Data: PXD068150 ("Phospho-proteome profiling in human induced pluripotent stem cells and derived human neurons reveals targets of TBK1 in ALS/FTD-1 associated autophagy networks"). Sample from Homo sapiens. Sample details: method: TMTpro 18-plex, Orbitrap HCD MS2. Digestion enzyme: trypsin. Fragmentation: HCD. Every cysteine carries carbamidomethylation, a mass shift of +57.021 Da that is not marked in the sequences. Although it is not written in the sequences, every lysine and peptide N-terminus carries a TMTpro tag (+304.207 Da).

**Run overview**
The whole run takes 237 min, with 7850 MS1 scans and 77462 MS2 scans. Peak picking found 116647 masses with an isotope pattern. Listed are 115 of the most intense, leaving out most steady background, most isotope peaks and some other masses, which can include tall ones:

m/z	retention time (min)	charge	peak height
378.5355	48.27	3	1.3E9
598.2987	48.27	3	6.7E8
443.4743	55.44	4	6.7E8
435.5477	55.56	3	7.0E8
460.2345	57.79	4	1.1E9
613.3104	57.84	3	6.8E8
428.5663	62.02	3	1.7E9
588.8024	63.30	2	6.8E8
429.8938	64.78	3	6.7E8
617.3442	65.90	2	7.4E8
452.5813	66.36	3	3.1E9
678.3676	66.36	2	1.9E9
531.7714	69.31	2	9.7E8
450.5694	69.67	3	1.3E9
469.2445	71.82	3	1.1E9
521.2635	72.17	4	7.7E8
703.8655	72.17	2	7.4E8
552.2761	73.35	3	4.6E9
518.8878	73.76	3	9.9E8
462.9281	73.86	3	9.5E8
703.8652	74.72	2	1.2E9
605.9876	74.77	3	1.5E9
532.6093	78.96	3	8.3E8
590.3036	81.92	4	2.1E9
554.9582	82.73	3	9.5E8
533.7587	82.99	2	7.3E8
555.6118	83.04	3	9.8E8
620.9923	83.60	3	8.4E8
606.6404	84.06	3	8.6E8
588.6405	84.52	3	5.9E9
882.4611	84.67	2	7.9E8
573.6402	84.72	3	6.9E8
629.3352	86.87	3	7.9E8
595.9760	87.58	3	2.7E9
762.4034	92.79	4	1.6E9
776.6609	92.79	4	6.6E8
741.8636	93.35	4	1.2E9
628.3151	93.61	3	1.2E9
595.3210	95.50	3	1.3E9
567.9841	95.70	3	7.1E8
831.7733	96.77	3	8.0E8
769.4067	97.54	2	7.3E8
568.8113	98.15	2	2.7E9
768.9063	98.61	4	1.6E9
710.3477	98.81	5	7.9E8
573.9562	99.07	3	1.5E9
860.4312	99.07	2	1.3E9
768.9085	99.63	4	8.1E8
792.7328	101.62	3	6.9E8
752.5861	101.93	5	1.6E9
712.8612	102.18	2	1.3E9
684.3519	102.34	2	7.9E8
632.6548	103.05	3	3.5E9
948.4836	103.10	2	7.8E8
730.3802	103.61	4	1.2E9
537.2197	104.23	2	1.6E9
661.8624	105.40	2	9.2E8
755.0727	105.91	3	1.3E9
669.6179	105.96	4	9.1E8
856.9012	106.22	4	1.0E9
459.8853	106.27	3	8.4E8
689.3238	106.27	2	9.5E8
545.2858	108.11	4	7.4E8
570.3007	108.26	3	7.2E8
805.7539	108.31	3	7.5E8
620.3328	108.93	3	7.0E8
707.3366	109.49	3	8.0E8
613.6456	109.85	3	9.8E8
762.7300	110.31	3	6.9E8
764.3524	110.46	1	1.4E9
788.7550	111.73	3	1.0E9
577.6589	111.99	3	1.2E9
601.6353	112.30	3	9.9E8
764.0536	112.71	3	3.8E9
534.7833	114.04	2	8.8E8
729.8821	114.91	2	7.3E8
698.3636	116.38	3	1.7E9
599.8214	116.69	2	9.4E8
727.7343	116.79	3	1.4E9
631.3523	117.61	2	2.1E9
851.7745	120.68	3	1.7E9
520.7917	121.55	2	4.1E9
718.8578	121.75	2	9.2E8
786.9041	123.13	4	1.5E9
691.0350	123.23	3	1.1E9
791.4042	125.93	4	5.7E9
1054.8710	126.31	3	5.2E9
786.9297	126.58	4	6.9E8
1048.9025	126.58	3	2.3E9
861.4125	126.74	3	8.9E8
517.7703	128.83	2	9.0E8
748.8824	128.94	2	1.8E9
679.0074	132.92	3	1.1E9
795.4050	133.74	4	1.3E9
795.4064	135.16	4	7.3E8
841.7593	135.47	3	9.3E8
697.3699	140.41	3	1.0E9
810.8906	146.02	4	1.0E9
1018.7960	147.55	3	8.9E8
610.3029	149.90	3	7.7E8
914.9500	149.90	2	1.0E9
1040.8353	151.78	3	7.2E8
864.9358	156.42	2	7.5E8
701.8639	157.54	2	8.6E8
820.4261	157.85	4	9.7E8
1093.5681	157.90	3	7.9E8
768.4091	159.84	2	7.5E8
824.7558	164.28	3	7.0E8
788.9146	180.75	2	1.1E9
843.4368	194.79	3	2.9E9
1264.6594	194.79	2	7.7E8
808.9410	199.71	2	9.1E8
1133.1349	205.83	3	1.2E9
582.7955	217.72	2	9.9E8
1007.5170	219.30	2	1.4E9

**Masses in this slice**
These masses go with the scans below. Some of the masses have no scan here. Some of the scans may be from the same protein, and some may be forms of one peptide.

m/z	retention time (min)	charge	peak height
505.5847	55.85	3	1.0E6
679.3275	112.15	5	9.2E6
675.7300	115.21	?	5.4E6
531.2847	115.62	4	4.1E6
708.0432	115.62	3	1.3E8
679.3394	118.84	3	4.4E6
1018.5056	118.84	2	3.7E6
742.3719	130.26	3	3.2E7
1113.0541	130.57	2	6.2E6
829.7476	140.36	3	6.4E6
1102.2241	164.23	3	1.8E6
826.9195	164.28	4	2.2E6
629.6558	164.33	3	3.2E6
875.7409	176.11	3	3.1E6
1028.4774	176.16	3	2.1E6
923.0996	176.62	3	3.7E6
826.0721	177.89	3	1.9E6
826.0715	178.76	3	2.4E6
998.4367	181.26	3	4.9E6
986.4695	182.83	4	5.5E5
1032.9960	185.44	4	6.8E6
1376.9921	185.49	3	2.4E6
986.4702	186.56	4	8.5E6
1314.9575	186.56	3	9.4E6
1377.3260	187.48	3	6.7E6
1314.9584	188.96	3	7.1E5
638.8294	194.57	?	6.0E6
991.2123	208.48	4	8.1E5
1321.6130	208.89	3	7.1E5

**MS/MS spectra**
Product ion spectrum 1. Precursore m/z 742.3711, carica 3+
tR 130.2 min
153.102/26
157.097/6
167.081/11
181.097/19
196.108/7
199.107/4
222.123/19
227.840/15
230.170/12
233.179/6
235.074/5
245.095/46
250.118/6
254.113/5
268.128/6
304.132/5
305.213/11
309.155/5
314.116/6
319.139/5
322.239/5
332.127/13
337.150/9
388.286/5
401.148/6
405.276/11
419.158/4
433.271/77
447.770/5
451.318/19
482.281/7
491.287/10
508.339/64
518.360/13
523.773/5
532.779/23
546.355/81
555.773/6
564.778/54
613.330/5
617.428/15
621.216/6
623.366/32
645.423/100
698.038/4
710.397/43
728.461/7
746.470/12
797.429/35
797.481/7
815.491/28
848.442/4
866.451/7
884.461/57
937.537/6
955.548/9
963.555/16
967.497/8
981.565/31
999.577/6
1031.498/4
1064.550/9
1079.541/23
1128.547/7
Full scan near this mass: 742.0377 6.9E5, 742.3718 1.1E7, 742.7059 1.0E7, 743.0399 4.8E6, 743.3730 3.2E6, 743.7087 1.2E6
Annotation: [(451.32, "y1 +K"), (508.34, "y2 +G"), (623.37, "y3 +D"), (710.40, "y4 +S"), (797.43, "y5 +S"), (884.46, "y6 +S"), (1031.50, "y7 +M[Oxidation]"), (1128.55, "y8 +P"), (564.78, "y8^2"), (433.27, "b1 +Q"), (546.36, "b2 +L"), (645.42, "b3 +V"), (746.47, "b4 +T"), (866.45, "y6-H2O"), (967.50, "y7-CH4SO"), (1064.55, "y8-CH4SO"), (532.78, "y8-CH4SO^2"), (555.77, "y8-H2O^2"), (728.46, "b4-H2O"), (815.49, "b5-H3PO4"), (999.58, "b7-H3PO4"), (1079.54, "b7-H2O"), (405.28, "a1"), (518.36, "a2"), (617.43, "a3"), (235.07, "int. M[Oxidation]S"), (245.10, "int. PM[Oxidation]"), (314.12, "int. SPM[Oxidation]-H2O"), (332.13, "int. SPM[Oxidation]"), (419.16, "int. SPM[Oxidation]S"), (621.22, "int. PM[Oxidation]SSSD"), (305.21, "tag ion")]
Likeliest peptide: QLVTS[Phospho]PSPM[Oxidation]SSSDGK
Est. probability: 95%
Alternative assignments: none in contention

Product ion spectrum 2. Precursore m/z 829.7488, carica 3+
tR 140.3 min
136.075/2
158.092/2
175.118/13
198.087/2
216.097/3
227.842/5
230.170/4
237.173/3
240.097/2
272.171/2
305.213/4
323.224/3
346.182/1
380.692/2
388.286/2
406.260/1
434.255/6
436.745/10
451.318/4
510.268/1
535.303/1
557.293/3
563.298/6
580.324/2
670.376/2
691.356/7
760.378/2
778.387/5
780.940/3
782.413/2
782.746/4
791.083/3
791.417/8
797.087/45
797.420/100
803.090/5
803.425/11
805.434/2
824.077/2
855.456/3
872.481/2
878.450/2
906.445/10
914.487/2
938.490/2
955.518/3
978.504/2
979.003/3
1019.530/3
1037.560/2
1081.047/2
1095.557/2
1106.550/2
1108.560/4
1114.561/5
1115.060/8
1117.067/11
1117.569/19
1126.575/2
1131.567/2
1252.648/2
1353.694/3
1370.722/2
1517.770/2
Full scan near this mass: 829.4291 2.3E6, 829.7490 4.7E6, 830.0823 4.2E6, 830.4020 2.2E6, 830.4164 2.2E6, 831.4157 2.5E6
Annotation: [(175.12, "y1 +R"), (872.48, "y7"), (436.75, "y7^2"), (434.26, "b1 +E"), (563.30, "b2 +E"), (691.36, "b3 +Q"), (778.39, "b4 +S"), (906.45, "b5 +Q"), (1019.53, "b6 +I"), (158.09, "y1-NH3"), (557.29, "y4-NH3"), (670.38, "y5-NH3"), (855.46, "y7-NH3"), (955.52, "y8-H3PO4"), (1370.72, "y12-H3PO4"), (978.50, "y17-H3PO4^2"), (760.38, "b4-H2O"), (1517.77, "b11-H3PO4"), (406.26, "a1"), (535.30, "a2"), (878.45, "a5"), (797.09, "parent-H3PO4^3"), (824.08, "parent-NH3^3"), (305.21, "tag ion"), (797.42, "parent-H3PO4^3 isotope"), (979.00, "y17-H3PO4^2 isotope")]
Likeliest peptide: EEQSQITSQVT[Phospho]GQIGWRR
Est. probability: 65%
Alternative assignments: EEQSQITS[Phospho]QVTGQIGWRR (confidence 20%); EEQSQIT[Phospho]SQVTGQIGWRR (confidence 10%)
Same sequence; the site is what is uncertain.

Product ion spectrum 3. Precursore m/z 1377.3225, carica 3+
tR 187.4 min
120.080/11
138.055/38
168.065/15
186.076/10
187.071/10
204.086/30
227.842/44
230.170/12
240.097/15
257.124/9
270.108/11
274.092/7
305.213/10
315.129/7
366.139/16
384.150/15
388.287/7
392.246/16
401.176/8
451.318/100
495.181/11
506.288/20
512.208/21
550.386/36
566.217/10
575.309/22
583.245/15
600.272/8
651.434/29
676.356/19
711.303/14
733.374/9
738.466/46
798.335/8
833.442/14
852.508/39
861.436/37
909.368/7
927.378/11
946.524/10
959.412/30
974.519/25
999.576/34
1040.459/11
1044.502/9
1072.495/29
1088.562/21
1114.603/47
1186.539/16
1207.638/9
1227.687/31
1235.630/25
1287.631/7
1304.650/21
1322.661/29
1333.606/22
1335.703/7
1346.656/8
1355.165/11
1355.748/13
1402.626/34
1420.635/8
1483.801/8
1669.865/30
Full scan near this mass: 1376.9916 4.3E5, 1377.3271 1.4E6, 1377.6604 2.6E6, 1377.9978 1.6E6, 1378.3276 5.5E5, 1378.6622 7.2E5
Annotation: [(451.32, "y1 +K"), (550.39, "y2 +V"), (651.43, "y3 +T"), (738.47, "y4 +S"), (852.51, "y5 +N"), (999.58, "y6 +F"), (1114.60, "y7 +D"), (1227.69, "y8 +L"), (1355.75, "y9 +Q"), (1483.80, "y10 +Q"), (1669.87, "y12 +GE"), (1355.17, "y22^2"), (392.25, "b1 +S"), (506.29, "b2 +N"), (959.41, "b6"), (1072.50, "b7 +I"), (1186.54, "b8 +N"), (1333.61, "b9 +F"), (1420.64, "b10 +S"), (1346.66, "y22-NH3^2"), (575.31, "b3-H3PO4"), (676.36, "b4-H3PO4"), (733.37, "b5-H3PO4"), (861.44, "b6-H3PO4"), (974.52, "b7-H3PO4"), (1088.56, "b8-H3PO4"), (1235.63, "b9-H3PO4"), (1322.66, "b10-H3PO4"), (1402.63, "b10-H2O"), (1044.50, "a7"), (187.07, "int. GE"), (257.12, "int. QQ"), (270.11, "int. PGD"), (315.13, "int. GEQ"), (384.15, "int. PGDN"), (512.21, "int. PGDNQ"), (583.25, "int. PGDNQA"), (120.08, "imm. F"), (305.21, "tag ion")]
Likeliest peptide: SNS[Phospho]TGQINFSPGDNQAQSEIGEQQLDFNSTVK via the M+1 peak
Est. probability: 70%
Alternative assignments: SNS[Phospho]TGQINFSPGDN[Deamidated]QAQSEIGEQQLDFNSTVK (confidence 10%); SNST[Phospho]GQINFSPGDNQAQSEIGEQQLDFNSTVK via the M+1 peak (confidence 5%)

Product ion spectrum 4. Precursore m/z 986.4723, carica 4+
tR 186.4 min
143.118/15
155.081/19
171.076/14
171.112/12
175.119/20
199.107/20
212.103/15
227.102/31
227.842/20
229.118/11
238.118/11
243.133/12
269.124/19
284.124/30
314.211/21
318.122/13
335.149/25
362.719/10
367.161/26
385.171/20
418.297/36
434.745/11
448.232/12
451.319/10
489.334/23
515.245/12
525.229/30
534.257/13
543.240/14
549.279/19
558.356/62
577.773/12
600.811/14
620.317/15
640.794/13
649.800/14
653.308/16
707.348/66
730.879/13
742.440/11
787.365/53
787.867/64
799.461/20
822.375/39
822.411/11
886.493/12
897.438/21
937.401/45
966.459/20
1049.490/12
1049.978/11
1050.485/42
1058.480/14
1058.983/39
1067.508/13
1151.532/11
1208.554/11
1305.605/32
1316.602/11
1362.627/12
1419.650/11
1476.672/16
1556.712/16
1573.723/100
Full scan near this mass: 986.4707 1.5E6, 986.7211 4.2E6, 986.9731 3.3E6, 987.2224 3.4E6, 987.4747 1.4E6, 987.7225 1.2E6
Annotation: [(175.12, "y1 +R"), (335.15, "y2 +C"), (448.23, "y3 +I"), (549.28, "y4 +T"), (620.32, "y5 +A"), (707.35, "y6 +S"), (822.38, "y7 +D"), (937.40, "y8 +D"), (1050.49, "y9 +L"), (1151.53, "y10 +T"), (1208.55, "y11 +G"), (1305.61, "y12 +P"), (653.31, "y12^2"), (1362.63, "y13 +G"), (1419.65, "y14 +G"), (1476.67, "y15 +G"), (1573.72, "y16 +P"), (787.37, "y16^2"), (1058.48, "y22^2"), (418.30, "b1 +L"), (489.33, "b2 +A"), (897.44, "b6"), (1316.60, "b11"), (318.12, "y2-NH3"), (1049.98, "y22-NH3^2"), (558.36, "b3-H3PO4"), (742.44, "b5-H3PO4"), (822.41, "b5-H2O"), (799.46, "b6-H3PO4"), (886.49, "b7-H3PO4"), (966.46, "b7-H2O"), (1067.51, "b8-H2O"), (143.12, "int. GL-CO"), (155.08, "int. PG"), (171.11, "int. GL"), (199.11, "int. PE-CO"), (212.10, "int. PGG"), (227.10, "int. PE"), (229.12, "int. EV"), (243.13, "int. LE"), (269.12, "int. PGGG"), (284.12, "int. PEG"), (385.17, "int. PEGT"), (543.24, "int. PEGTSA"), (787.87, "y16^2 isotope")]
Likeliest peptide: LAS[Phospho]PSGSTSSGLEVVAPEGTSAPGGGPGTLDDSATICR
Est. probability: 99%
Alternative assignments: none in contention

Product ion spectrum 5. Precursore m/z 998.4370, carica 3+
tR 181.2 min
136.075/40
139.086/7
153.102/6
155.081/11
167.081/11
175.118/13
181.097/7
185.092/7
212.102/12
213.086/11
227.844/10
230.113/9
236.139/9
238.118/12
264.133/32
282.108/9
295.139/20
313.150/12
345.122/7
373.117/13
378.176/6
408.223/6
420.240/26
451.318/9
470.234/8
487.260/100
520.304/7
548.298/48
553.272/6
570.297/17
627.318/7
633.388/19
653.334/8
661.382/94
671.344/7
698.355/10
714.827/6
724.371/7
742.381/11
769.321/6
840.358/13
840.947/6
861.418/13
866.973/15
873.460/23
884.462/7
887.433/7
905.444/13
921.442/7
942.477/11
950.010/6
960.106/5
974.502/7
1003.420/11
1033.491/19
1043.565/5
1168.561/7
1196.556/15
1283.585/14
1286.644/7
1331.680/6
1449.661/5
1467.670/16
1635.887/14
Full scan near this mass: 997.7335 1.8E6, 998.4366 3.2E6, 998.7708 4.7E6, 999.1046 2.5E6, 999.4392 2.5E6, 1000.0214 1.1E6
Annotation: [(175.12, "y1 +R"), (487.26, "y5"), (769.32, "y7 +TT[Phospho]"), (840.36, "y8 +A"), (1003.42, "y9 +Y"), (714.83, "y14^2"), (420.24, "b1 +D"), (548.30, "b2 +Q"), (661.38, "b3 +L"), (873.46, "b5 +PD"), (1033.49, "b6 +C"), (1196.56, "b7 +Y"), (1283.59, "b8 +S"), (470.23, "y5-NH3"), (570.30, "y6-H3PO4"), (671.34, "y7-H3PO4"), (742.38, "y8-H3PO4"), (905.44, "y9-H3PO4"), (1467.67, "b10-H3PO4"), (520.30, "a2"), (633.39, "a3"), (1168.56, "a7"), (155.08, "int. PG"), (185.09, "int. PD-CO"), (212.10, "int. PGG"), (213.09, "int. PD"), (313.15, "int. PGGT"), (373.12, "int. PDC"), (136.08, "imm. Y")]
Likeliest peptide: DQLPDCYSTT[Phospho]PGGTLYATT[Phospho]PGGTR
Est. probability: 75%
Alternative assignments: DQLPDCYST[Phospho]TPGGTLYATT[Phospho]PGGTR (confidence 15%); DQLPDCYSTTPGGT[Phospho]LYATT[Phospho]PGGTR (confidence 5%)
Same sequence; the site is what is uncertain.

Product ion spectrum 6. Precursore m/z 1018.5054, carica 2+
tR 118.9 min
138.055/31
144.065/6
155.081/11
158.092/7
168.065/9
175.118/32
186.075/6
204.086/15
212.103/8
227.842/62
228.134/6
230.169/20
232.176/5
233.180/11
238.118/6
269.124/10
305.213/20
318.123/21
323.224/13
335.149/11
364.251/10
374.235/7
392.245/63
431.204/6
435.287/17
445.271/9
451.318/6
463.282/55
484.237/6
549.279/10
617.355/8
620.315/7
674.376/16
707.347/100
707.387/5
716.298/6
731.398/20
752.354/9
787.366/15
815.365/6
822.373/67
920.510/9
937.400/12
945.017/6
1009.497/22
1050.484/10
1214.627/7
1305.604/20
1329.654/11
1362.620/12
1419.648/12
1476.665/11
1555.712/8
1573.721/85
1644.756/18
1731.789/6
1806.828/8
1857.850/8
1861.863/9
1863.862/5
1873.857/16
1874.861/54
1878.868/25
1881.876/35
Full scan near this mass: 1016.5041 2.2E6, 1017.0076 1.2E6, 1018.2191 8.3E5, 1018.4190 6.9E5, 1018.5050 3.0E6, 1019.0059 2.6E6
Against scan 4, the neutral mass is about 1906.86 Da lighter. The peaks in common include that scan's y8, y9, y12, y13, y14, y15, y16 and y16^2.
Annotation: [(175.12, "y1 +R"), (335.15, "y2 +C"), (549.28, "y4 +TI"), (620.32, "y5 +A"), (707.35, "y6 +S"), (822.37, "y7 +D"), (937.40, "y8 +D"), (1050.48, "y9 +L"), (1305.60, "y12 +PGT"), (1362.62, "y13 +G"), (1419.65, "y14 +G"), (1476.67, "y15 +G"), (1573.72, "y16 +P"), (787.37, "y16^2"), (1644.76, "y17 +A"), (392.25, "b1 +S"), (463.28, "b2 +A"), (617.36, "b4 +PG"), (674.38, "b5 +G"), (731.40, "b6 +G"), (1214.63, "b11"), (1329.65, "b12 +D"), (158.09, "y1-NH3"), (318.12, "y2-NH3"), (431.20, "y3-NH3"), (1555.71, "y16-H2O"), (445.27, "b2-H2O"), (364.25, "a1"), (435.29, "a2"), (1009.50, "parent-H2O^2"), (155.08, "int. PG"), (212.10, "int. PGG"), (269.12, "int. PGGG"), (484.24, "int. PGTLD"), (305.21, "tag ion")]
Likeliest peptide: SAPGGGPGTLDDSATICR
Est. probability: 99%
Alternative assignments: none in contention

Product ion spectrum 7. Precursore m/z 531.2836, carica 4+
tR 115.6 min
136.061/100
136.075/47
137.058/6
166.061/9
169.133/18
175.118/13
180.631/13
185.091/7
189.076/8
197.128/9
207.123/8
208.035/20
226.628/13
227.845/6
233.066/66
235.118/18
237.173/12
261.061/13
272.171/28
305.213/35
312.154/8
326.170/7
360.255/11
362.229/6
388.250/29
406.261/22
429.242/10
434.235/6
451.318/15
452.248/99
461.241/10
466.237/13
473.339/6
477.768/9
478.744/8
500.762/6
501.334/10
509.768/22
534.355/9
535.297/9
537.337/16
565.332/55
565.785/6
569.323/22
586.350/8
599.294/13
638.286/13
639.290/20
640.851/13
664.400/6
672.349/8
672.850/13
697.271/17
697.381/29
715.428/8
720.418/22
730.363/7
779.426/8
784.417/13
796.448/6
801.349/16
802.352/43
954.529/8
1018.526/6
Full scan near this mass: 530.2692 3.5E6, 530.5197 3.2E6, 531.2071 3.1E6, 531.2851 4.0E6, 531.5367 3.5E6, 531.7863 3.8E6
Annotation: [(451.32, "y1 +K"), (784.42, "y4 +GEM[Oxidation]"), (461.24, "y5^2 +H"), (1018.53, "y6 +P"), (509.77, "y6^2"), (672.35, "y9^2 +PVE"), (452.25, "b1 +M[Oxidation]"), (565.33, "b2 +I"), (664.40, "b3 +V"), (779.43, "b4 +D"), (534.36, "y2-CH4SO"), (720.42, "y4-CH4SO"), (429.24, "y5-CH4SO^2"), (954.53, "y6-CH4SO"), (477.77, "y6-CH4SO^2"), (500.76, "y6-H2O^2"), (501.33, "b2-CH4SO"), (715.43, "b4-CH4SO"), (537.34, "a2"), (312.15, "int. VDP"), (326.17, "int. PVE"), (305.21, "tag ion")]
Likeliest peptide: M[Oxidation]IVDPVEPHGEM[Oxidation]K
Est. probability: 99%
Alternative assignments: none in contention

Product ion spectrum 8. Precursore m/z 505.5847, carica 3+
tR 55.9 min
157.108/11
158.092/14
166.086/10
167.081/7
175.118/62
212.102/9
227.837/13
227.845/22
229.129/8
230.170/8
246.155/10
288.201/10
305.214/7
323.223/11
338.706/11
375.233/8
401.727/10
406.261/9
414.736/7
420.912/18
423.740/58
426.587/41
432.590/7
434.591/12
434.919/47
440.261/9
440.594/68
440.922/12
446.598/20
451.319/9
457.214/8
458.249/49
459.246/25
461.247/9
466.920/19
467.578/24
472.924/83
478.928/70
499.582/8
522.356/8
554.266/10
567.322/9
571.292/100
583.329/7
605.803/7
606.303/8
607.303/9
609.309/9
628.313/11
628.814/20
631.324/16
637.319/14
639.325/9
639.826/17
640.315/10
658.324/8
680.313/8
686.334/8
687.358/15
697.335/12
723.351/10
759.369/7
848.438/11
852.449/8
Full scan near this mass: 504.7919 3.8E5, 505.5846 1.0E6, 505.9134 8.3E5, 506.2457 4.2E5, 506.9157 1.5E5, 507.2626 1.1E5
Annotation: [(175.12, "y1 +R"), (246.16, "y2 +A"), (571.29, "y5 +PNN"), (406.26, "b1 +T"), (338.71, "b3^2 +NR"), (157.11, "y1-H2O"), (158.09, "y1-NH3"), (229.13, "y2-NH3"), (457.21, "y4-NH3"), (554.27, "y5-NH3"), (640.32, "y6-H3PO4"), (423.74, "b5-H3PO4^2"), (472.92, "parent-H3PO4^3"), (499.58, "parent-H2O^3"), (305.21, "tag ion")]
Likeliest peptide: TNRTS[Phospho]PNNAR
Est. probability: 75%
Alternative assignments: TNRT[Phospho]SPNNAR (confidence 20%)
Same sequence; the site is what is uncertain.

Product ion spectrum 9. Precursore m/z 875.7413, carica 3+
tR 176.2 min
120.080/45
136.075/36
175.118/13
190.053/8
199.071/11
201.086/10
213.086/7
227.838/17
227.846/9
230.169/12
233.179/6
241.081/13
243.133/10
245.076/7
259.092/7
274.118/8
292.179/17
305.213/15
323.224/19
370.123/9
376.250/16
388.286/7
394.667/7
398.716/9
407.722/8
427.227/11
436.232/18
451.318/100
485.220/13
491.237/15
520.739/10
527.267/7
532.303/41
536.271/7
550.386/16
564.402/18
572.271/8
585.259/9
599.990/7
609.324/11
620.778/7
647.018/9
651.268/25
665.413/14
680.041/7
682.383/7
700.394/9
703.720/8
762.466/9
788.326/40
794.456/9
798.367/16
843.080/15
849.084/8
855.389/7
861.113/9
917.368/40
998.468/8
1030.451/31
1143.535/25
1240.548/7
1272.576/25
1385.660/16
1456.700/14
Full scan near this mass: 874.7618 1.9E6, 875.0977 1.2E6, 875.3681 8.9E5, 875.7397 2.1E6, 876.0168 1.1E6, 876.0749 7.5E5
Annotation: [(175.12, "y1 +R"), (491.24, "y4 +GVC"), (651.27, "y5 +C"), (788.33, "y6 +H"), (394.67, "y6^2"), (917.37, "y7 +E"), (1030.45, "y8 +L"), (1143.54, "y9 +L"), (572.27, "y9^2"), (1272.58, "y10 +E"), (1385.66, "y11 +L"), (1456.70, "y12 +A"), (998.47, "y19^2"), (376.25, "b1 +A"), (798.37, "b5"), (855.39, "b6 +G"), (1240.55, "b11"), (532.30, "b3-H3PO4"), (700.39, "b5-H3PO4"), (843.08, "parent-H3PO4^3"), (305.21, "tag ion")]
Likeliest peptide: ASS[Phospho]PAGGGAEALELLEHCGVCR
Est. probability: 90%
Alternative assignments: AS[Phospho]SPAGGGAEALELLEHCGVCR (confidence 10%)
Same sequence; the site is what is uncertain.

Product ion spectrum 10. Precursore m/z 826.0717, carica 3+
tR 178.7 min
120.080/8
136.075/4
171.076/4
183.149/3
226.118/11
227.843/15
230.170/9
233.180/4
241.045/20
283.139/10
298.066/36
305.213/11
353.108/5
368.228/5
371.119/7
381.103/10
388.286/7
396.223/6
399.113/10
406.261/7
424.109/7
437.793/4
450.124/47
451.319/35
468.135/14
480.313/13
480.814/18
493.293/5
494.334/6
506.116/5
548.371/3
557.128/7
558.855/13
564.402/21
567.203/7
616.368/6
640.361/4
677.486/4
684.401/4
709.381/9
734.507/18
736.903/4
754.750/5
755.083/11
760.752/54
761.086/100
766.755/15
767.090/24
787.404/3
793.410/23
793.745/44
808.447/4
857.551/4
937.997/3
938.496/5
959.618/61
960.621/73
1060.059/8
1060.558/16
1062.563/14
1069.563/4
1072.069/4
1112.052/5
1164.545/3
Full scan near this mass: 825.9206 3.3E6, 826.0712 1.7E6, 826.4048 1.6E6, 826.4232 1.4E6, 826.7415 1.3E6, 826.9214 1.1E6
Annotation: [(451.32, "y1 +K"), (437.79, "y5^2"), (494.33, "y6^2 +L"), (558.86, "y7^2 +E"), (616.37, "y8^2 +D"), (406.26, "b1 +T"), (493.29, "b2 +S"), (640.36, "b3 +F"), (857.55, "y5-NH3"), (736.90, "y11-H3PO4^2"), (709.38, "b4-H3PO4"), (808.45, "b5-H3PO4"), (793.41, "parent-H3PO4^3"), (120.08, "imm. F"), (305.21, "tag ion"), (793.75, "parent-H3PO4^3 isotope")]
Likeliest peptide: TSFS[Phospho]VGS[Phospho]DDELGPIRK
Est. probability: 90%
Alternative assignments: none in contention

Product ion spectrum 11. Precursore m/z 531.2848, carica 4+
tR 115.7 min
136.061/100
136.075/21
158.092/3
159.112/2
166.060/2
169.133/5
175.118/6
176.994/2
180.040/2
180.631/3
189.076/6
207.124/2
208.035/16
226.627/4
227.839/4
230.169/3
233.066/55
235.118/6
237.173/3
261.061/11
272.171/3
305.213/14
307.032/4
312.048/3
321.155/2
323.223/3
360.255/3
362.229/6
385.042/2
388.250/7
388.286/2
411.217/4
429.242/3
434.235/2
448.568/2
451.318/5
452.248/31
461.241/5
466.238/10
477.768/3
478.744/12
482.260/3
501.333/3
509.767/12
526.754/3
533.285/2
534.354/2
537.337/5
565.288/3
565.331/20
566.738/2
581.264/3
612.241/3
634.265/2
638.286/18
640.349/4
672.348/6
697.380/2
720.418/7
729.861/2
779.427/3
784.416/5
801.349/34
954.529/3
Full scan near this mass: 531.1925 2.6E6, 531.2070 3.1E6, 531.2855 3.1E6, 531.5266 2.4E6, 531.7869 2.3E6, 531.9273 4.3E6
The same precursor as scan 7 and at about the same time. The peaks in common include scan 7's b1, b2, b4, y1, y4, y5^2, y6^2 and y9^2.
Annotation: [(451.32, "y1 +K"), (784.42, "y4 +GEM[Oxidation]"), (461.24, "y5^2 +H"), (509.77, "y6^2 +P"), (672.35, "y9^2 +PVE"), (448.57, "y9^3"), (729.86, "y10^2 +D"), (452.25, "b1 +M[Oxidation]"), (565.33, "b2 +I"), (779.43, "b4 +VD"), (534.35, "y2-CH4SO"), (720.42, "y4-CH4SO"), (429.24, "y5-CH4SO^2"), (954.53, "y6-CH4SO"), (477.77, "y6-CH4SO^2"), (565.29, "y7-H2O^2"), (640.35, "y9-CH4SO^2"), (501.33, "b2-CH4SO"), (537.34, "a2"), (305.21, "tag ion")]
Likeliest peptide: M[Oxidation]IVDPVEPHGEM[Oxidation]K
Est. probability: 99%
Alternative assignments: none in contention

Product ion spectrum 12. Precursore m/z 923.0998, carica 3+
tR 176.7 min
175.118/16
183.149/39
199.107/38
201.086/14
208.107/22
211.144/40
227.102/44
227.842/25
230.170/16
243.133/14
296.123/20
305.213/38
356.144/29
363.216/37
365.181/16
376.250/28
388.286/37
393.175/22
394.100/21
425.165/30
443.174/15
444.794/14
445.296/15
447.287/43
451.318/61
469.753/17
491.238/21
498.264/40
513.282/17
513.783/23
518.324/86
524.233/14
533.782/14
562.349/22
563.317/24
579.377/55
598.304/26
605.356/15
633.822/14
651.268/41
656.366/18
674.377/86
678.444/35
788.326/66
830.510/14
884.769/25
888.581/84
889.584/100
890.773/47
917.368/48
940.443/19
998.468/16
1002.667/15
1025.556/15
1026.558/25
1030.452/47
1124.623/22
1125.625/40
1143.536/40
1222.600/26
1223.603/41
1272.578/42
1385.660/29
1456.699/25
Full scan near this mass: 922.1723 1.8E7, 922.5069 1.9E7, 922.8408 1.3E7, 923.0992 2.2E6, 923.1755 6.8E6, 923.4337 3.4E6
Compared with scan 9, the neutral mass is about 142.08 Da heavier. Shared peaks include scan 9's y6, y7, y8, y9, y10, y11, y12 and y19^2. Shifted by that mass: scan 9's b5 to 940.44 (b7 here).
Annotation: [(175.12, "y1 +R"), (491.24, "y4 +GVC"), (651.27, "y5 +C"), (788.33, "y6 +H"), (917.37, "y7 +E"), (1030.45, "y8 +L"), (1143.54, "y9 +L"), (1272.58, "y10 +E"), (1385.66, "y11 +L"), (1456.70, "y12 +A"), (998.47, "y19^2"), (376.25, "b1 +A"), (447.29, "b2 +A"), (518.32, "b3 +A"), (605.36, "b4 +S"), (940.44, "b7 +S[Phospho]PA"), (674.38, "b5-H3PO4"), (305.21, "tag ion")]
Likeliest peptide: AAASS[Phospho]PAGGGAEALELLEHCGVCR
Est. probability: 98%
Alternative assignments: none in contention

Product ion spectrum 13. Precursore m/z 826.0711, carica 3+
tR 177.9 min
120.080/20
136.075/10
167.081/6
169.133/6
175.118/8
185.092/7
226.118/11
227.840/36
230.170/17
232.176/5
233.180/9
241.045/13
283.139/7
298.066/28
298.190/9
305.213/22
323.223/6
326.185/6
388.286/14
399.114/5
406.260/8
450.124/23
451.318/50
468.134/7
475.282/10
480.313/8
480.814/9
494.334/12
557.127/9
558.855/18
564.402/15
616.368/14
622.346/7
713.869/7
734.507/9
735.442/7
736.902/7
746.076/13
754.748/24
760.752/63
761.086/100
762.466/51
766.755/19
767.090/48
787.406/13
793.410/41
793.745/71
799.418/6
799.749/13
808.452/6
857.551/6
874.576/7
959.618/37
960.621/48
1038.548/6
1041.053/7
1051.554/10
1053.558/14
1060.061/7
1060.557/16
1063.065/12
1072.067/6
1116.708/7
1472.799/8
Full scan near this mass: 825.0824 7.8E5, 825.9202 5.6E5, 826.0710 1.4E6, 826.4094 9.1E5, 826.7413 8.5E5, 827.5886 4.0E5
The same precursor as scan 10. A modification may sit on another residue here, which would move the fragments between the two sites. Recurring here: scan 10's b1, y1, y6^2, y7^2 and y8^2.
Annotation: [(451.32, "y1 +K"), (874.58, "y5"), (494.33, "y6^2 +L"), (1116.71, "y7 +E"), (558.86, "y7^2"), (616.37, "y8^2 +D"), (406.26, "b1 +T"), (857.55, "y5-NH3"), (1472.80, "y11-H3PO4"), (736.90, "y11-H3PO4^2"), (475.28, "b2-H3PO4"), (622.35, "b3-H3PO4"), (808.45, "b5-H3PO4"), (793.41, "parent-H3PO4^3"), (120.08, "imm. F"), (305.21, "tag ion"), (793.75, "parent-H3PO4^3 isotope")]
Likeliest peptide: TS[Phospho]FSVGS[Phospho]DDELGPIRK
Est. probability: 80%
Alternative assignments: TSFS[Phospho]VGS[Phospho]DDELGPIRK (confidence 15%)
Same sequence; the site is what is uncertain.

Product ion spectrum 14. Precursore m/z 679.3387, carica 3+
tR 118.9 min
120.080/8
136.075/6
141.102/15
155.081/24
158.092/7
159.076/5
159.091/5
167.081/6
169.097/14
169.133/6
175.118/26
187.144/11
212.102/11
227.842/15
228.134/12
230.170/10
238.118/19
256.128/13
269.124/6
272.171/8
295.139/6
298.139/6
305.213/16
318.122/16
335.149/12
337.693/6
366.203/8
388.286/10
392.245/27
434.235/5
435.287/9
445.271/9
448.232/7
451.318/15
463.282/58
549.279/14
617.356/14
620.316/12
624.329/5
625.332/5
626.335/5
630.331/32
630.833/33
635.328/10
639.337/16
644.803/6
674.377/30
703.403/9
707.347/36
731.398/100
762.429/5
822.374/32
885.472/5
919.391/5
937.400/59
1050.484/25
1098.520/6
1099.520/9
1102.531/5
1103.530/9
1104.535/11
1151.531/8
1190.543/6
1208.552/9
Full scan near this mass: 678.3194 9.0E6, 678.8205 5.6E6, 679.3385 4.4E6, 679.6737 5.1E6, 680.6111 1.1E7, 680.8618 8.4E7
The same neutral mass as scan 6, in a different charge state and at about the same time. The peaks in common include that scan's y1, y2, y4, y5, y6, y7, y8 and y9.
Annotation: [(175.12, "y1 +R"), (335.15, "y2 +C"), (448.23, "y3 +I"), (549.28, "y4 +T"), (620.32, "y5 +A"), (707.35, "y6 +S"), (822.37, "y7 +D"), (937.40, "y8 +D"), (1050.48, "y9 +L"), (1151.53, "y10 +T"), (1208.55, "y11 +G"), (392.25, "b1 +S"), (463.28, "b2 +A"), (617.36, "b4 +PG"), (674.38, "b5 +G"), (731.40, "b6 +G"), (885.47, "b8 +PG"), (158.09, "y1-NH3"), (318.12, "y2-NH3"), (919.39, "y8-H2O"), (1190.54, "y11-H2O"), (445.27, "b2-H2O"), (435.29, "a2"), (703.40, "a6"), (141.10, "int. AP-CO"), (155.08, "int. PG"), (159.08, "int. GT"), (169.10, "int. AP"), (212.10, "int. PGG"), (238.12, "int. PGT-H2O"), (256.13, "int. PGT"), (269.12, "int. PGGG"), (305.21, "tag ion")]
Likeliest peptide: SAPGGGPGTLDDSATICR
Est. probability: 99%
Alternative assignments: none in contention

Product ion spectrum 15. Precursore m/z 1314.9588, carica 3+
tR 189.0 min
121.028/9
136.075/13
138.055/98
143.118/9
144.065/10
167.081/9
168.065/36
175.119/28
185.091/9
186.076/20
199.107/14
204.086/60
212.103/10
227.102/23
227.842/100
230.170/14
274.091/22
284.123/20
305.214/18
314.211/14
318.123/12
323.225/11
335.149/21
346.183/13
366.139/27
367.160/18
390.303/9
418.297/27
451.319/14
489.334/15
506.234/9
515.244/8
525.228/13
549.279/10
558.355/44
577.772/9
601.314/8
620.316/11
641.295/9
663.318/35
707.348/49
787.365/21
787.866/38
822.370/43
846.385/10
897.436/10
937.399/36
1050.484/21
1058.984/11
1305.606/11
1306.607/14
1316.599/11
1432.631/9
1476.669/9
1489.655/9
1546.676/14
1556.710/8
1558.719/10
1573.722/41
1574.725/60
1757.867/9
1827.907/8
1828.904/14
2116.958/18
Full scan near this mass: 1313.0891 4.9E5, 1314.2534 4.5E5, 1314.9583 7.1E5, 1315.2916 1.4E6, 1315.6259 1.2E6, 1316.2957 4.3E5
Same neutral mass as scan 4, at another charge, but 3 min later. The peaks in common include scan 4's y6, y7, y8, y9, y12, y15, y16 and y16^2.
Annotation: [(175.12, "y1 +R"), (335.15, "y2 +C"), (549.28, "y4 +TI"), (620.32, "y5 +A"), (707.35, "y6 +S"), (822.37, "y7 +D"), (937.40, "y8 +D"), (1050.48, "y9 +L"), (1305.61, "y12 +PGT"), (1476.67, "y15 +GGG"), (1573.72, "y16 +P"), (787.37, "y16^2"), (418.30, "b1 +L"), (489.33, "b2 +A"), (897.44, "b6"), (1316.60, "b11"), (1558.72, "b13 +LE"), (1827.91, "b16 +VVA"), (318.12, "y2-NH3"), (558.36, "b3-H3PO4"), (390.30, "a1"), (212.10, "int. PGG"), (284.12, "int. PEG"), (305.21, "tag ion"), (787.87, "y16^2 isotope"), (1306.61, "y12 isotope"), (1574.73, "y16 isotope"), (1828.90, "b16 isotope")]
Likeliest peptide: LAS[Phospho]PSGSTSSGLEVVAPEGTSAPGGGPGTLDDSATICR
Est. probability: 90%
Alternative assignments: none in contention

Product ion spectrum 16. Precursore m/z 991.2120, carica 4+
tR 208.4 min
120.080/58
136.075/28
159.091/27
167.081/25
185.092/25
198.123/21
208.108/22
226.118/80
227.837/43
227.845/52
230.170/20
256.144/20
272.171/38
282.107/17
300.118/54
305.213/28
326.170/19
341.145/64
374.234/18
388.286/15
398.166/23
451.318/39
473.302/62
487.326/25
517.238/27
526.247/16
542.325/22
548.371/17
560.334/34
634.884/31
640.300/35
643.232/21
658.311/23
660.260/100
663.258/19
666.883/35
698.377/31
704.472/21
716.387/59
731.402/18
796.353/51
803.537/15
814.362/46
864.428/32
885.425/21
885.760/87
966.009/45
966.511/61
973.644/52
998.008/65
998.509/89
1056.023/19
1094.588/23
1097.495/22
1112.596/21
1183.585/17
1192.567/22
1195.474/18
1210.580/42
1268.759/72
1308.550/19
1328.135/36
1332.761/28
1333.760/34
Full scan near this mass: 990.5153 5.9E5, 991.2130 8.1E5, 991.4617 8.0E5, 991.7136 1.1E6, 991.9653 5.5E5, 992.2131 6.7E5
Annotation: [(272.17, "y2 +PR"), (704.47, "y3 +K"), (803.54, "y4 +V"), (973.64, "y6 +AV"), (487.33, "y6^2"), (1332.76, "y9 +PM[Oxidation]D"), (666.88, "y9^2"), (731.40, "y10^2 +E"), (998.01, "y15^2"), (885.43, "y21^3"), (658.31, "b3 +S[Phospho]VS"), (1195.47, "b7"), (1308.55, "b8 +L"), (1268.76, "y9-CH4SO"), (634.88, "y9-CH4SO^2"), (966.01, "y15-CH4SO^2"), (473.30, "b2-H3PO4"), (560.33, "b3-H3PO4"), (640.30, "b3-H2O"), (814.36, "b5-H3PO4"), (1097.50, "b7-H3PO4"), (1210.58, "b8-H3PO4"), (282.11, "int. DPS-H2O"), (300.12, "int. DPS"), (341.15, "int. PQD"), (398.17, "int. PQDG"), (660.26, "int. PQDGFD"), (663.26, "int. PSDYAE"), (120.08, "imm. F"), (136.08, "imm. Y"), (159.09, "imm. W"), (305.21, "tag ion"), (966.51, "y15-CH4SO^2 isotope"), (998.51, "y15^2 isotope"), (1333.76, "y9 isotope")]
Likeliest peptide: S[Phospho]VSSS[Phospho]PWLPQDGFDPSDYAEPM[Oxidation]DAVVKPR
Est. probability: 60%
Alternative assignments: S[Phospho]VSS[Phospho]SPWLPQDGFDPSDYAEPM[Oxidation]DAVVKPR (confidence 25%)
Same sequence; the site is what is uncertain.

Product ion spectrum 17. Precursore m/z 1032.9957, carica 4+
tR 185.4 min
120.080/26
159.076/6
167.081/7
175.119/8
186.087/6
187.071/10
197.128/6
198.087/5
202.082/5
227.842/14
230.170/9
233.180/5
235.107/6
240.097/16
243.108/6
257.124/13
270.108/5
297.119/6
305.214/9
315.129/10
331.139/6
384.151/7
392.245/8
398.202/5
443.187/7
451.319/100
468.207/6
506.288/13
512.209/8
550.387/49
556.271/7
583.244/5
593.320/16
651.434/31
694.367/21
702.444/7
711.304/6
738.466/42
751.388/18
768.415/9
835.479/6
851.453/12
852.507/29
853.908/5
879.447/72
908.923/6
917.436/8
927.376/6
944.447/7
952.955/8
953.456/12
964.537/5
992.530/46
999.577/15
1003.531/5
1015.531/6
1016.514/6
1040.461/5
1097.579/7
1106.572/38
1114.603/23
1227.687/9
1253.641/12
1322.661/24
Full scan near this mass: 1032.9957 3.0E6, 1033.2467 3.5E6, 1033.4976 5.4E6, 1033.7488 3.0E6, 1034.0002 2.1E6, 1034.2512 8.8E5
Annotation: [(451.32, "y1 +K"), (550.39, "y2 +V"), (651.43, "y3 +T"), (738.47, "y4 +S"), (852.51, "y5 +N"), (999.58, "y6 +F"), (1114.60, "y7 +D"), (1227.69, "y8 +L"), (392.25, "b1 +S"), (506.29, "b2 +N"), (593.32, "b3 +S"), (694.37, "b4 +T"), (751.39, "b5 +G"), (879.45, "b6 +Q"), (992.53, "b7 +I"), (1106.57, "b8 +N"), (1253.64, "b9 +F"), (835.48, "y5-NH3"), (1097.58, "y7-NH3"), (1322.66, "b10-H3PO4"), (851.45, "a6"), (964.54, "a7"), (159.08, "int. TG"), (186.09, "int. GQ"), (187.07, "int. GE"), (202.08, "int. NS"), (243.11, "int. NQ"), (257.12, "int. QQ"), (270.11, "int. PGD"), (297.12, "int. GEQ-H2O"), (315.13, "int. GEQ"), (384.15, "int. PGDN"), (443.19, "int. GEQQ"), (512.21, "int. PGDNQ"), (583.24, "int. PGDNQA"), (120.08, "imm. F"), (305.21, "tag ion")]
Likeliest peptide: SNSTGQINFS[Phospho]PGDNQAQSEIGEQQLDFNSTVK
Est. probability: 99%
Alternative assignments: none in contention

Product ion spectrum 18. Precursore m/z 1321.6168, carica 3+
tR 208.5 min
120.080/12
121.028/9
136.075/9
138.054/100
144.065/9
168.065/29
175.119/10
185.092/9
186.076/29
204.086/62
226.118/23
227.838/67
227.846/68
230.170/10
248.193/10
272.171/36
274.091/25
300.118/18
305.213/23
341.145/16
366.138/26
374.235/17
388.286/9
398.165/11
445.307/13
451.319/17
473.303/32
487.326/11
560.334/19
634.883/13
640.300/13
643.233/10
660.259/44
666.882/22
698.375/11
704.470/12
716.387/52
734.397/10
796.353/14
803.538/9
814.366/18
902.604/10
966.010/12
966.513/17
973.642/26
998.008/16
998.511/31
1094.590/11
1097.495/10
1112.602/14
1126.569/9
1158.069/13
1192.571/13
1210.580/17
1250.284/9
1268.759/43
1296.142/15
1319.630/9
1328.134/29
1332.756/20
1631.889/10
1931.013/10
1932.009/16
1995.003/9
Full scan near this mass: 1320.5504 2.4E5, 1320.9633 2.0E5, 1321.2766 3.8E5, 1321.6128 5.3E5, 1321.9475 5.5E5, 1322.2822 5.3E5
Annotation: [(175.12, "y1 +R"), (272.17, "y2 +P"), (704.47, "y3 +K"), (803.54, "y4 +V"), (902.60, "y5 +V"), (973.64, "y6 +A"), (487.33, "y6^2"), (1332.76, "y9 +PM[Oxidation]D"), (666.88, "y9^2"), (1995.00, "y15"), (998.01, "y15^2"), (1268.76, "y9-CH4SO"), (634.88, "y9-CH4SO^2"), (1631.89, "y12-CH4SO"), (1931.01, "y15-CH4SO"), (966.01, "y15-CH4SO^2"), (473.30, "b2-H3PO4"), (560.33, "b3-H3PO4"), (640.30, "b3-H2O"), (814.37, "b5-H3PO4"), (1097.50, "b7-H3PO4"), (1210.58, "b8-H3PO4"), (300.12, "int. DPS"), (341.15, "int. PQD"), (398.17, "int. PQDG"), (660.26, "int. PQDGFD"), (120.08, "imm. F"), (136.08, "imm. Y"), (305.21, "tag ion"), (966.51, "y15-CH4SO^2 isotope"), (998.51, "y15^2 isotope"), (1932.01, "y15-CH4SO isotope")]
Likeliest peptide: S[Phospho]VSSS[Phospho]PWLPQDGFDPSDYAEPM[Oxidation]DAVVKPR via the M+1 peak
Est. probability: 65%
Alternative assignments: S[Phospho]VSS[Phospho]SPWLPQDGFDPSDYAEPM[Oxidation]DAVVKPR via the M+1 peak (confidence 20%); something unlisted (confidence 15%)
Same sequence; the site is what is uncertain.

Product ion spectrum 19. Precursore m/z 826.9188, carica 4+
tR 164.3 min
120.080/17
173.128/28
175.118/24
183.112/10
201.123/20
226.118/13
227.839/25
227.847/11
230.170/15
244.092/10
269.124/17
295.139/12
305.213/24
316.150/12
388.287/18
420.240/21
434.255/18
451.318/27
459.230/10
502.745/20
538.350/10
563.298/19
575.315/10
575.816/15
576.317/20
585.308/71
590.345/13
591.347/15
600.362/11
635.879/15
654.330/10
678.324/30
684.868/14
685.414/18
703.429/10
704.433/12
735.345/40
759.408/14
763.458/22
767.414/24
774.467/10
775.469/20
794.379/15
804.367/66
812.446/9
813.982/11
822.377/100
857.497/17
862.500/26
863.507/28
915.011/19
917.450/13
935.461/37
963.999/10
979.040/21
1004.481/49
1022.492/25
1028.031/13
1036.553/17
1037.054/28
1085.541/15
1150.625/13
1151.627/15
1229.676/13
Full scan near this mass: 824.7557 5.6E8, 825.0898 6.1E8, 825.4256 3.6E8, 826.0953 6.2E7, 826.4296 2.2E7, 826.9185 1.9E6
Annotation: [(175.12, "y1 +R"), (585.31, "y5"), (684.87, "y9^2"), (812.45, "y12^2 +GVV"), (964.00, "y15^2 +DST"), (1028.03, "y17^2 +GA"), (1085.54, "y18^2 +D"), (434.26, "b1 +E"), (563.30, "b2 +E"), (678.32, "b3 +D"), (735.35, "b4 +G"), (822.38, "b5 +S"), (935.46, "b6 +L"), (1022.49, "b7 +S"), (654.33, "y6-H3PO4"), (767.41, "y7-H3PO4"), (600.36, "y8-H3PO4^2"), (635.88, "y9-H3PO4^2"), (685.41, "y10-H3PO4^2"), (763.46, "y12-H3PO4^2"), (813.98, "y13-H3PO4^2"), (857.50, "y14-H3PO4^2"), (915.01, "y15-H3PO4^2"), (979.04, "y17-H3PO4^2"), (1036.55, "y18-H3PO4^2"), (804.37, "b5-H2O"), (917.45, "b6-H2O"), (1004.48, "b7-H2O"), (794.38, "a5"), (173.13, "int. SL-CO"), (183.11, "int. SL-H2O"), (201.12, "int. SL"), (244.09, "int. DGA"), (316.15, "int. SLD"), (305.21, "tag ion"), (1037.05, "y18-H3PO4^2 isotope")]
Likeliest peptide: EEDGSLSLDGADSTGVVAKLS[Phospho]PANQR
Est. probability: 99%
Alternative assignments: none in contention

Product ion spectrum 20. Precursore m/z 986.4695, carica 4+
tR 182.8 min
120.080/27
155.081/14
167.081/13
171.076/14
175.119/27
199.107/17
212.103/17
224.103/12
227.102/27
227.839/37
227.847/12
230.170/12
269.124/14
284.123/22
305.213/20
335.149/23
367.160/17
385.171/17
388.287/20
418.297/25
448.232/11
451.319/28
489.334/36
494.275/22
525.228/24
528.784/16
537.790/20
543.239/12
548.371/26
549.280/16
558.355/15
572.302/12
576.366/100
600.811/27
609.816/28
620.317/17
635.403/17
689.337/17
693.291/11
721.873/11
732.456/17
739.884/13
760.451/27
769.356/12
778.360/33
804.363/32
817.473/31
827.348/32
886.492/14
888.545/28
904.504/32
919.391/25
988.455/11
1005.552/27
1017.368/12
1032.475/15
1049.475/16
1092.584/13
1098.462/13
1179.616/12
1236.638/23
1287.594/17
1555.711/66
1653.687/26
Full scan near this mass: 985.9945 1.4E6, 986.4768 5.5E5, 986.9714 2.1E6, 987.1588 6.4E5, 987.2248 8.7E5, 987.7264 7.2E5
The same neutral mass as scan 15, in a different charge state, but 6 min earlier. A modification may sit on another residue here, which would move the fragments between the two sites. Recurring here: that scan's b1, b2, y1, y2, y4 and y5.
Annotation: [(175.12, "y1 +R"), (335.15, "y2 +C"), (448.23, "y3 +I"), (549.28, "y4 +T"), (620.32, "y5 +A"), (1017.37, "y8 +DDS[Phospho]"), (693.29, "y12^2"), (1653.69, "y16"), (827.35, "y16^2"), (1098.46, "y22^2"), (418.30, "b1 +L"), (489.33, "b2 +A"), (576.37, "b3 +S"), (760.45, "b5 +PS"), (817.47, "b6 +G"), (904.50, "b7 +S"), (1005.55, "b8 +T"), (1092.58, "b9 +S"), (1179.62, "b10 +S"), (1236.64, "b11 +G"), (689.34, "y6-H3PO4"), (804.36, "y7-H3PO4"), (919.39, "y8-H3PO4"), (1032.48, "y9-H3PO4"), (1287.59, "y12-H3PO4"), (1555.71, "y16-H3PO4"), (778.36, "y16-H3PO4^2"), (1049.48, "y22-H3PO4^2"), (558.36, "b3-H2O"), (886.49, "b7-H2O"), (548.37, "a3"), (732.46, "a5"), (155.08, "int. PG"), (199.11, "int. PE-CO"), (212.10, "int. PGG"), (227.10, "int. PE"), (269.12, "int. PGGG"), (284.12, "int. PEG"), (385.17, "int. PEGT"), (543.24, "int. PEGTSA"), (305.21, "tag ion")]
Likeliest peptide: LASPSGSTSSGLEVVAPEGTSAPGGGPGTLDDS[Phospho]ATICR
Est. probability: 99%
Alternative assignments: none in contention

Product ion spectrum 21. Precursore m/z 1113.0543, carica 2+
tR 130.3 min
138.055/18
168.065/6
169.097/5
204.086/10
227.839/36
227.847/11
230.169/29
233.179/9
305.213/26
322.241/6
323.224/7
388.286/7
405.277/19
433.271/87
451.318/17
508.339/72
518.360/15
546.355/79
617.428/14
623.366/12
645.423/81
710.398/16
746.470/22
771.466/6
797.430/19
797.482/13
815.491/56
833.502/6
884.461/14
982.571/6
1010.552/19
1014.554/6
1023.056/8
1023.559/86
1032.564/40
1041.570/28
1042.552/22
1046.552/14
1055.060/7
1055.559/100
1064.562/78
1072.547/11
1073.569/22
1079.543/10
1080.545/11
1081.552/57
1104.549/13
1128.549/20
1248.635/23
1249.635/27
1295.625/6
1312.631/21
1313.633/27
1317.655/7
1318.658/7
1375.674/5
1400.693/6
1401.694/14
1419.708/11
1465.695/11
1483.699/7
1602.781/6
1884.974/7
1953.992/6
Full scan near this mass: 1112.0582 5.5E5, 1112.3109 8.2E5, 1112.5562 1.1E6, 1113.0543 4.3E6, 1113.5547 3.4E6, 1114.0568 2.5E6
The same neutral mass as scan 1, at another charge and at about the same time. Shared peaks include scan 1's b4, y1, y2, y3, y4, y5, y6 and y8.
Annotation: [(451.32, "y1 +K"), (508.34, "y2 +G"), (623.37, "y3 +D"), (710.40, "y4 +S"), (797.43, "y5 +S"), (884.46, "y6 +S"), (1128.55, "y8 +PM[Oxidation]"), (1312.63, "y10 +PS"), (433.27, "b1 +Q"), (546.36, "b2 +L"), (645.42, "b3 +V"), (746.47, "b4 +T"), (1248.64, "y10-CH4SO"), (815.49, "b5-H3PO4"), (1079.54, "b7-H2O"), (405.28, "a1"), (518.36, "a2"), (617.43, "a3"), (305.21, "tag ion"), (1080.55, "b7-H2O isotope"), (1249.64, "y10-CH4SO isotope"), (1313.63, "y10 isotope")]
Likeliest peptide: QLVTS[Phospho]PSPM[Oxidation]SSSDGK
Est. probability: 95%
Alternative assignments: none in contention

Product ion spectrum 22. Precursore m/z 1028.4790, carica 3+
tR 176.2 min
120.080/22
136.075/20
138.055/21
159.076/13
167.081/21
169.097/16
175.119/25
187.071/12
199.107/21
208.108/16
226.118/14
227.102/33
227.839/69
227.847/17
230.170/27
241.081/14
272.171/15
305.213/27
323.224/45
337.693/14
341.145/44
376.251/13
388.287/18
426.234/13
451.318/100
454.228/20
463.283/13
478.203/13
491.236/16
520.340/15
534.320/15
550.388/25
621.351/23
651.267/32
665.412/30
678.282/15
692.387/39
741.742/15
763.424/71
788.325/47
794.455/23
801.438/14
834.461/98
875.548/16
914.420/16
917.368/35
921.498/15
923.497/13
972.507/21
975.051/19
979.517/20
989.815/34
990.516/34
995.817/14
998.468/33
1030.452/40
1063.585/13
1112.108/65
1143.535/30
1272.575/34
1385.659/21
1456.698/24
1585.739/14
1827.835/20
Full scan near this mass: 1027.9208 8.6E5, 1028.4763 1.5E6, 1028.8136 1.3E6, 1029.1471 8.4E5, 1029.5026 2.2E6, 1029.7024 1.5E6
Compared with scan 12, the neutral mass is about 316.14 Da heavier. The peaks in common include scan 12's y6, y7, y8, y9, y10, y11, y12 and y19^2. Moved by the same mass: that scan's b2 to 763.42 (b6 here), b3 to 834.46 (b7 here), b4 to 921.50 (b8 here).
Annotation: [(175.12, "y1 +R"), (491.24, "y4 +GVC"), (651.27, "y5 +C"), (788.33, "y6 +H"), (917.37, "y7 +E"), (1030.45, "y8 +L"), (1143.54, "y9 +L"), (1272.58, "y10 +E"), (1385.66, "y11 +L"), (1456.70, "y12 +A"), (1585.74, "y13 +E"), (1827.84, "y17"), (914.42, "y17^2"), (998.47, "y19^2 +PA"), (376.25, "b1 +A"), (463.28, "b2 +S"), (534.32, "b3 +A"), (621.35, "b4 +S"), (692.39, "b5 +A"), (763.42, "b6 +A"), (834.46, "b7 +A"), (921.50, "b8 +S"), (990.52, "b9-H3PO4"), (995.82, "parent-H3PO4^3"), (159.08, "int. SA"), (169.10, "int. PA"), (226.12, "int. PAG"), (305.21, "tag ion")]
Likeliest peptide: ASASAAASS[Phospho]PAGGGAEALELLEHCGVCR
Est. probability: 98%
Alternative assignments: none in contention

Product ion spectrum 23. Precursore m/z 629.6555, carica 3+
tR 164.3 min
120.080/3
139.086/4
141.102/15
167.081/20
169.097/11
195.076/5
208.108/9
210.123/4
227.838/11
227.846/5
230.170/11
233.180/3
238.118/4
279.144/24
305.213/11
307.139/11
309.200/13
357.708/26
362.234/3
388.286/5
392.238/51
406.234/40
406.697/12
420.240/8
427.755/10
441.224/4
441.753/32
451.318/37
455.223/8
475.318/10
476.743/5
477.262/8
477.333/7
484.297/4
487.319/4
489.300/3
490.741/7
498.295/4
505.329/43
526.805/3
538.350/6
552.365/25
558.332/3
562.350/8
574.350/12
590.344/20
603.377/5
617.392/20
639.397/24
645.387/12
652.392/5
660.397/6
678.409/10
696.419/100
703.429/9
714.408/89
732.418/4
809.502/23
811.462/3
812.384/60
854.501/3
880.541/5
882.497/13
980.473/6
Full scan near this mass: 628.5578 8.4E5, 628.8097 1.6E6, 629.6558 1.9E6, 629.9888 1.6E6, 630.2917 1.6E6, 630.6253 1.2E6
Annotation: [(451.32, "y1 +K"), (552.37, "y2 +T"), (639.40, "y3 +S"), (696.42, "y4 +G"), (809.50, "y5 +L"), (880.54, "y6 +A"), (489.30, "y7^2 +P"), (505.33, "b2 +SL"), (678.41, "y4-H2O"), (487.32, "b2-H2O"), (574.35, "b3-H3PO4"), (645.39, "b4-H3PO4"), (812.38, "b5-H3PO4"), (980.47, "b7-H3PO4"), (477.33, "a2"), (305.21, "tag ion")]
Likeliest peptide: SLS[Phospho]AS[Phospho]PALGSTK
Est. probability: 99%
Alternative assignments: none in contention

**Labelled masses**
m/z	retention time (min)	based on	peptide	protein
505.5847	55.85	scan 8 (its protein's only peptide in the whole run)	TNRTS[Phospho]PNNAR (site uncertain)	CDYL (rests on one peptide)
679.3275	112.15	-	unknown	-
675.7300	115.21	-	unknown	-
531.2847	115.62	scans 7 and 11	M[Oxidation]IVDPVEPHGEM[Oxidation]K	TRIM28
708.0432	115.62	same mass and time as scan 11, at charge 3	M[Oxidation]IVDPVEPHGEM[Oxidation]K	TRIM28
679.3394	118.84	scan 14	SAPGGGPGTLDDSATICR	TRIM28
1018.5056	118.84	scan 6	SAPGGGPGTLDDSATICR	TRIM28
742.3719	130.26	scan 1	QLVTS[Phospho]PSPM[Oxidation]SSSDGK	RFX7
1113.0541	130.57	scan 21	QLVTS[Phospho]PSPM[Oxidation]SSSDGK	RFX7
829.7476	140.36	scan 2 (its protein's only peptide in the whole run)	EEQSQITSQVT[Phospho]GQIGWRR (site uncertain)	AP2M1 (rests on one peptide)
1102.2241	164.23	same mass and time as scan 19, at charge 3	EEDGSLSLDGADSTGVVAKLS[Phospho]PANQR	TRIM28
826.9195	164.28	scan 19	EEDGSLSLDGADSTGVVAKLS[Phospho]PANQR	TRIM28
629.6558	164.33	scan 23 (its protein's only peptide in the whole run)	SLS[Phospho]AS[Phospho]PALGSTK	NADK (rests on one peptide)
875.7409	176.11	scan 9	ASS[Phospho]PAGGGAEALELLEHCGVCR (site uncertain)	TRIM28
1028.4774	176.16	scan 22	ASASAAASS[Phospho]PAGGGAEALELLEHCGVCR	TRIM28
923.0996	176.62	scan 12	AAASS[Phospho]PAGGGAEALELLEHCGVCR	TRIM28
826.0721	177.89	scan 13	TS[Phospho]FSVGS[Phospho]DDELGPIRK (site uncertain)	ARHGAP35
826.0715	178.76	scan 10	TSFS[Phospho]VGS[Phospho]DDELGPIRK	ARHGAP35
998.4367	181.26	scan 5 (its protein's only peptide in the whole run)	DQLPDCYSTT[Phospho]PGGTLYATT[Phospho]PGGTR (site uncertain)	EIF4EBP3 (rests on one peptide)
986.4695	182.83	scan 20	LASPSGSTSSGLEVVAPEGTSAPGGGPGTLDDS[Phospho]ATICR	TRIM28
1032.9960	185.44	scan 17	SNSTGQINFS[Phospho]PGDNQAQSEIGEQQLDFNSTVK	RFX7
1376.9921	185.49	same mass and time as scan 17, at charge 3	SNSTGQINFS[Phospho]PGDNQAQSEIGEQQLDFNSTVK	RFX7
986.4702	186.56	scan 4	LAS[Phospho]PSGSTSSGLEVVAPEGTSAPGGGPGTLDDSATICR	TRIM28
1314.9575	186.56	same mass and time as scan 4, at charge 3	LAS[Phospho]PSGSTSSGLEVVAPEGTSAPGGGPGTLDDSATICR	TRIM28
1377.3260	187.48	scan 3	SNS[Phospho]TGQINFSPGDNQAQSEIGEQQLDFNSTVK via the M+1 peak (modification uncertain)	RFX7
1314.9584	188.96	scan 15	LAS[Phospho]PSGSTSSGLEVVAPEGTSAPGGGPGTLDDSATICR	TRIM28
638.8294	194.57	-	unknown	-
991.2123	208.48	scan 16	S[Phospho]VSSS[Phospho]PWLPQDGFDPSDYAEPM[Oxidation]DAVVKPR (site uncertain)	ARHGAP35
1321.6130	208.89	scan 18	S[Phospho]VSSS[Phospho]PWLPQDGFDPSDYAEPM[Oxidation]DAVVKPR via the M+1 peak (site uncertain)	ARHGAP35

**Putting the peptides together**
- Scans 1, 3, 17 and 21: 2 peptides of DNA-binding protein RFX7 (RFX7, Q2KHR2). These scans cover residues 375-389 and 1320-1351 of its 1460 residues.
- Scans 4, 6, 7, 9, 11, 12, 14, 15, 19, 20 and 22: 7 peptides of Transcription intermediary factor 1-beta (TRIM28, Q13263). These scans cover residues 42-69, 378-390, 592-629 and 677-702 of its 835 residues.
- Scans 10, 13, 16 and 18: 2 peptides of Rho GTPase-activating protein 35 (ARHGAP35, Q9NRY4). These scans cover residues 1070-1098 and 1173-1188 of its 1499 residues.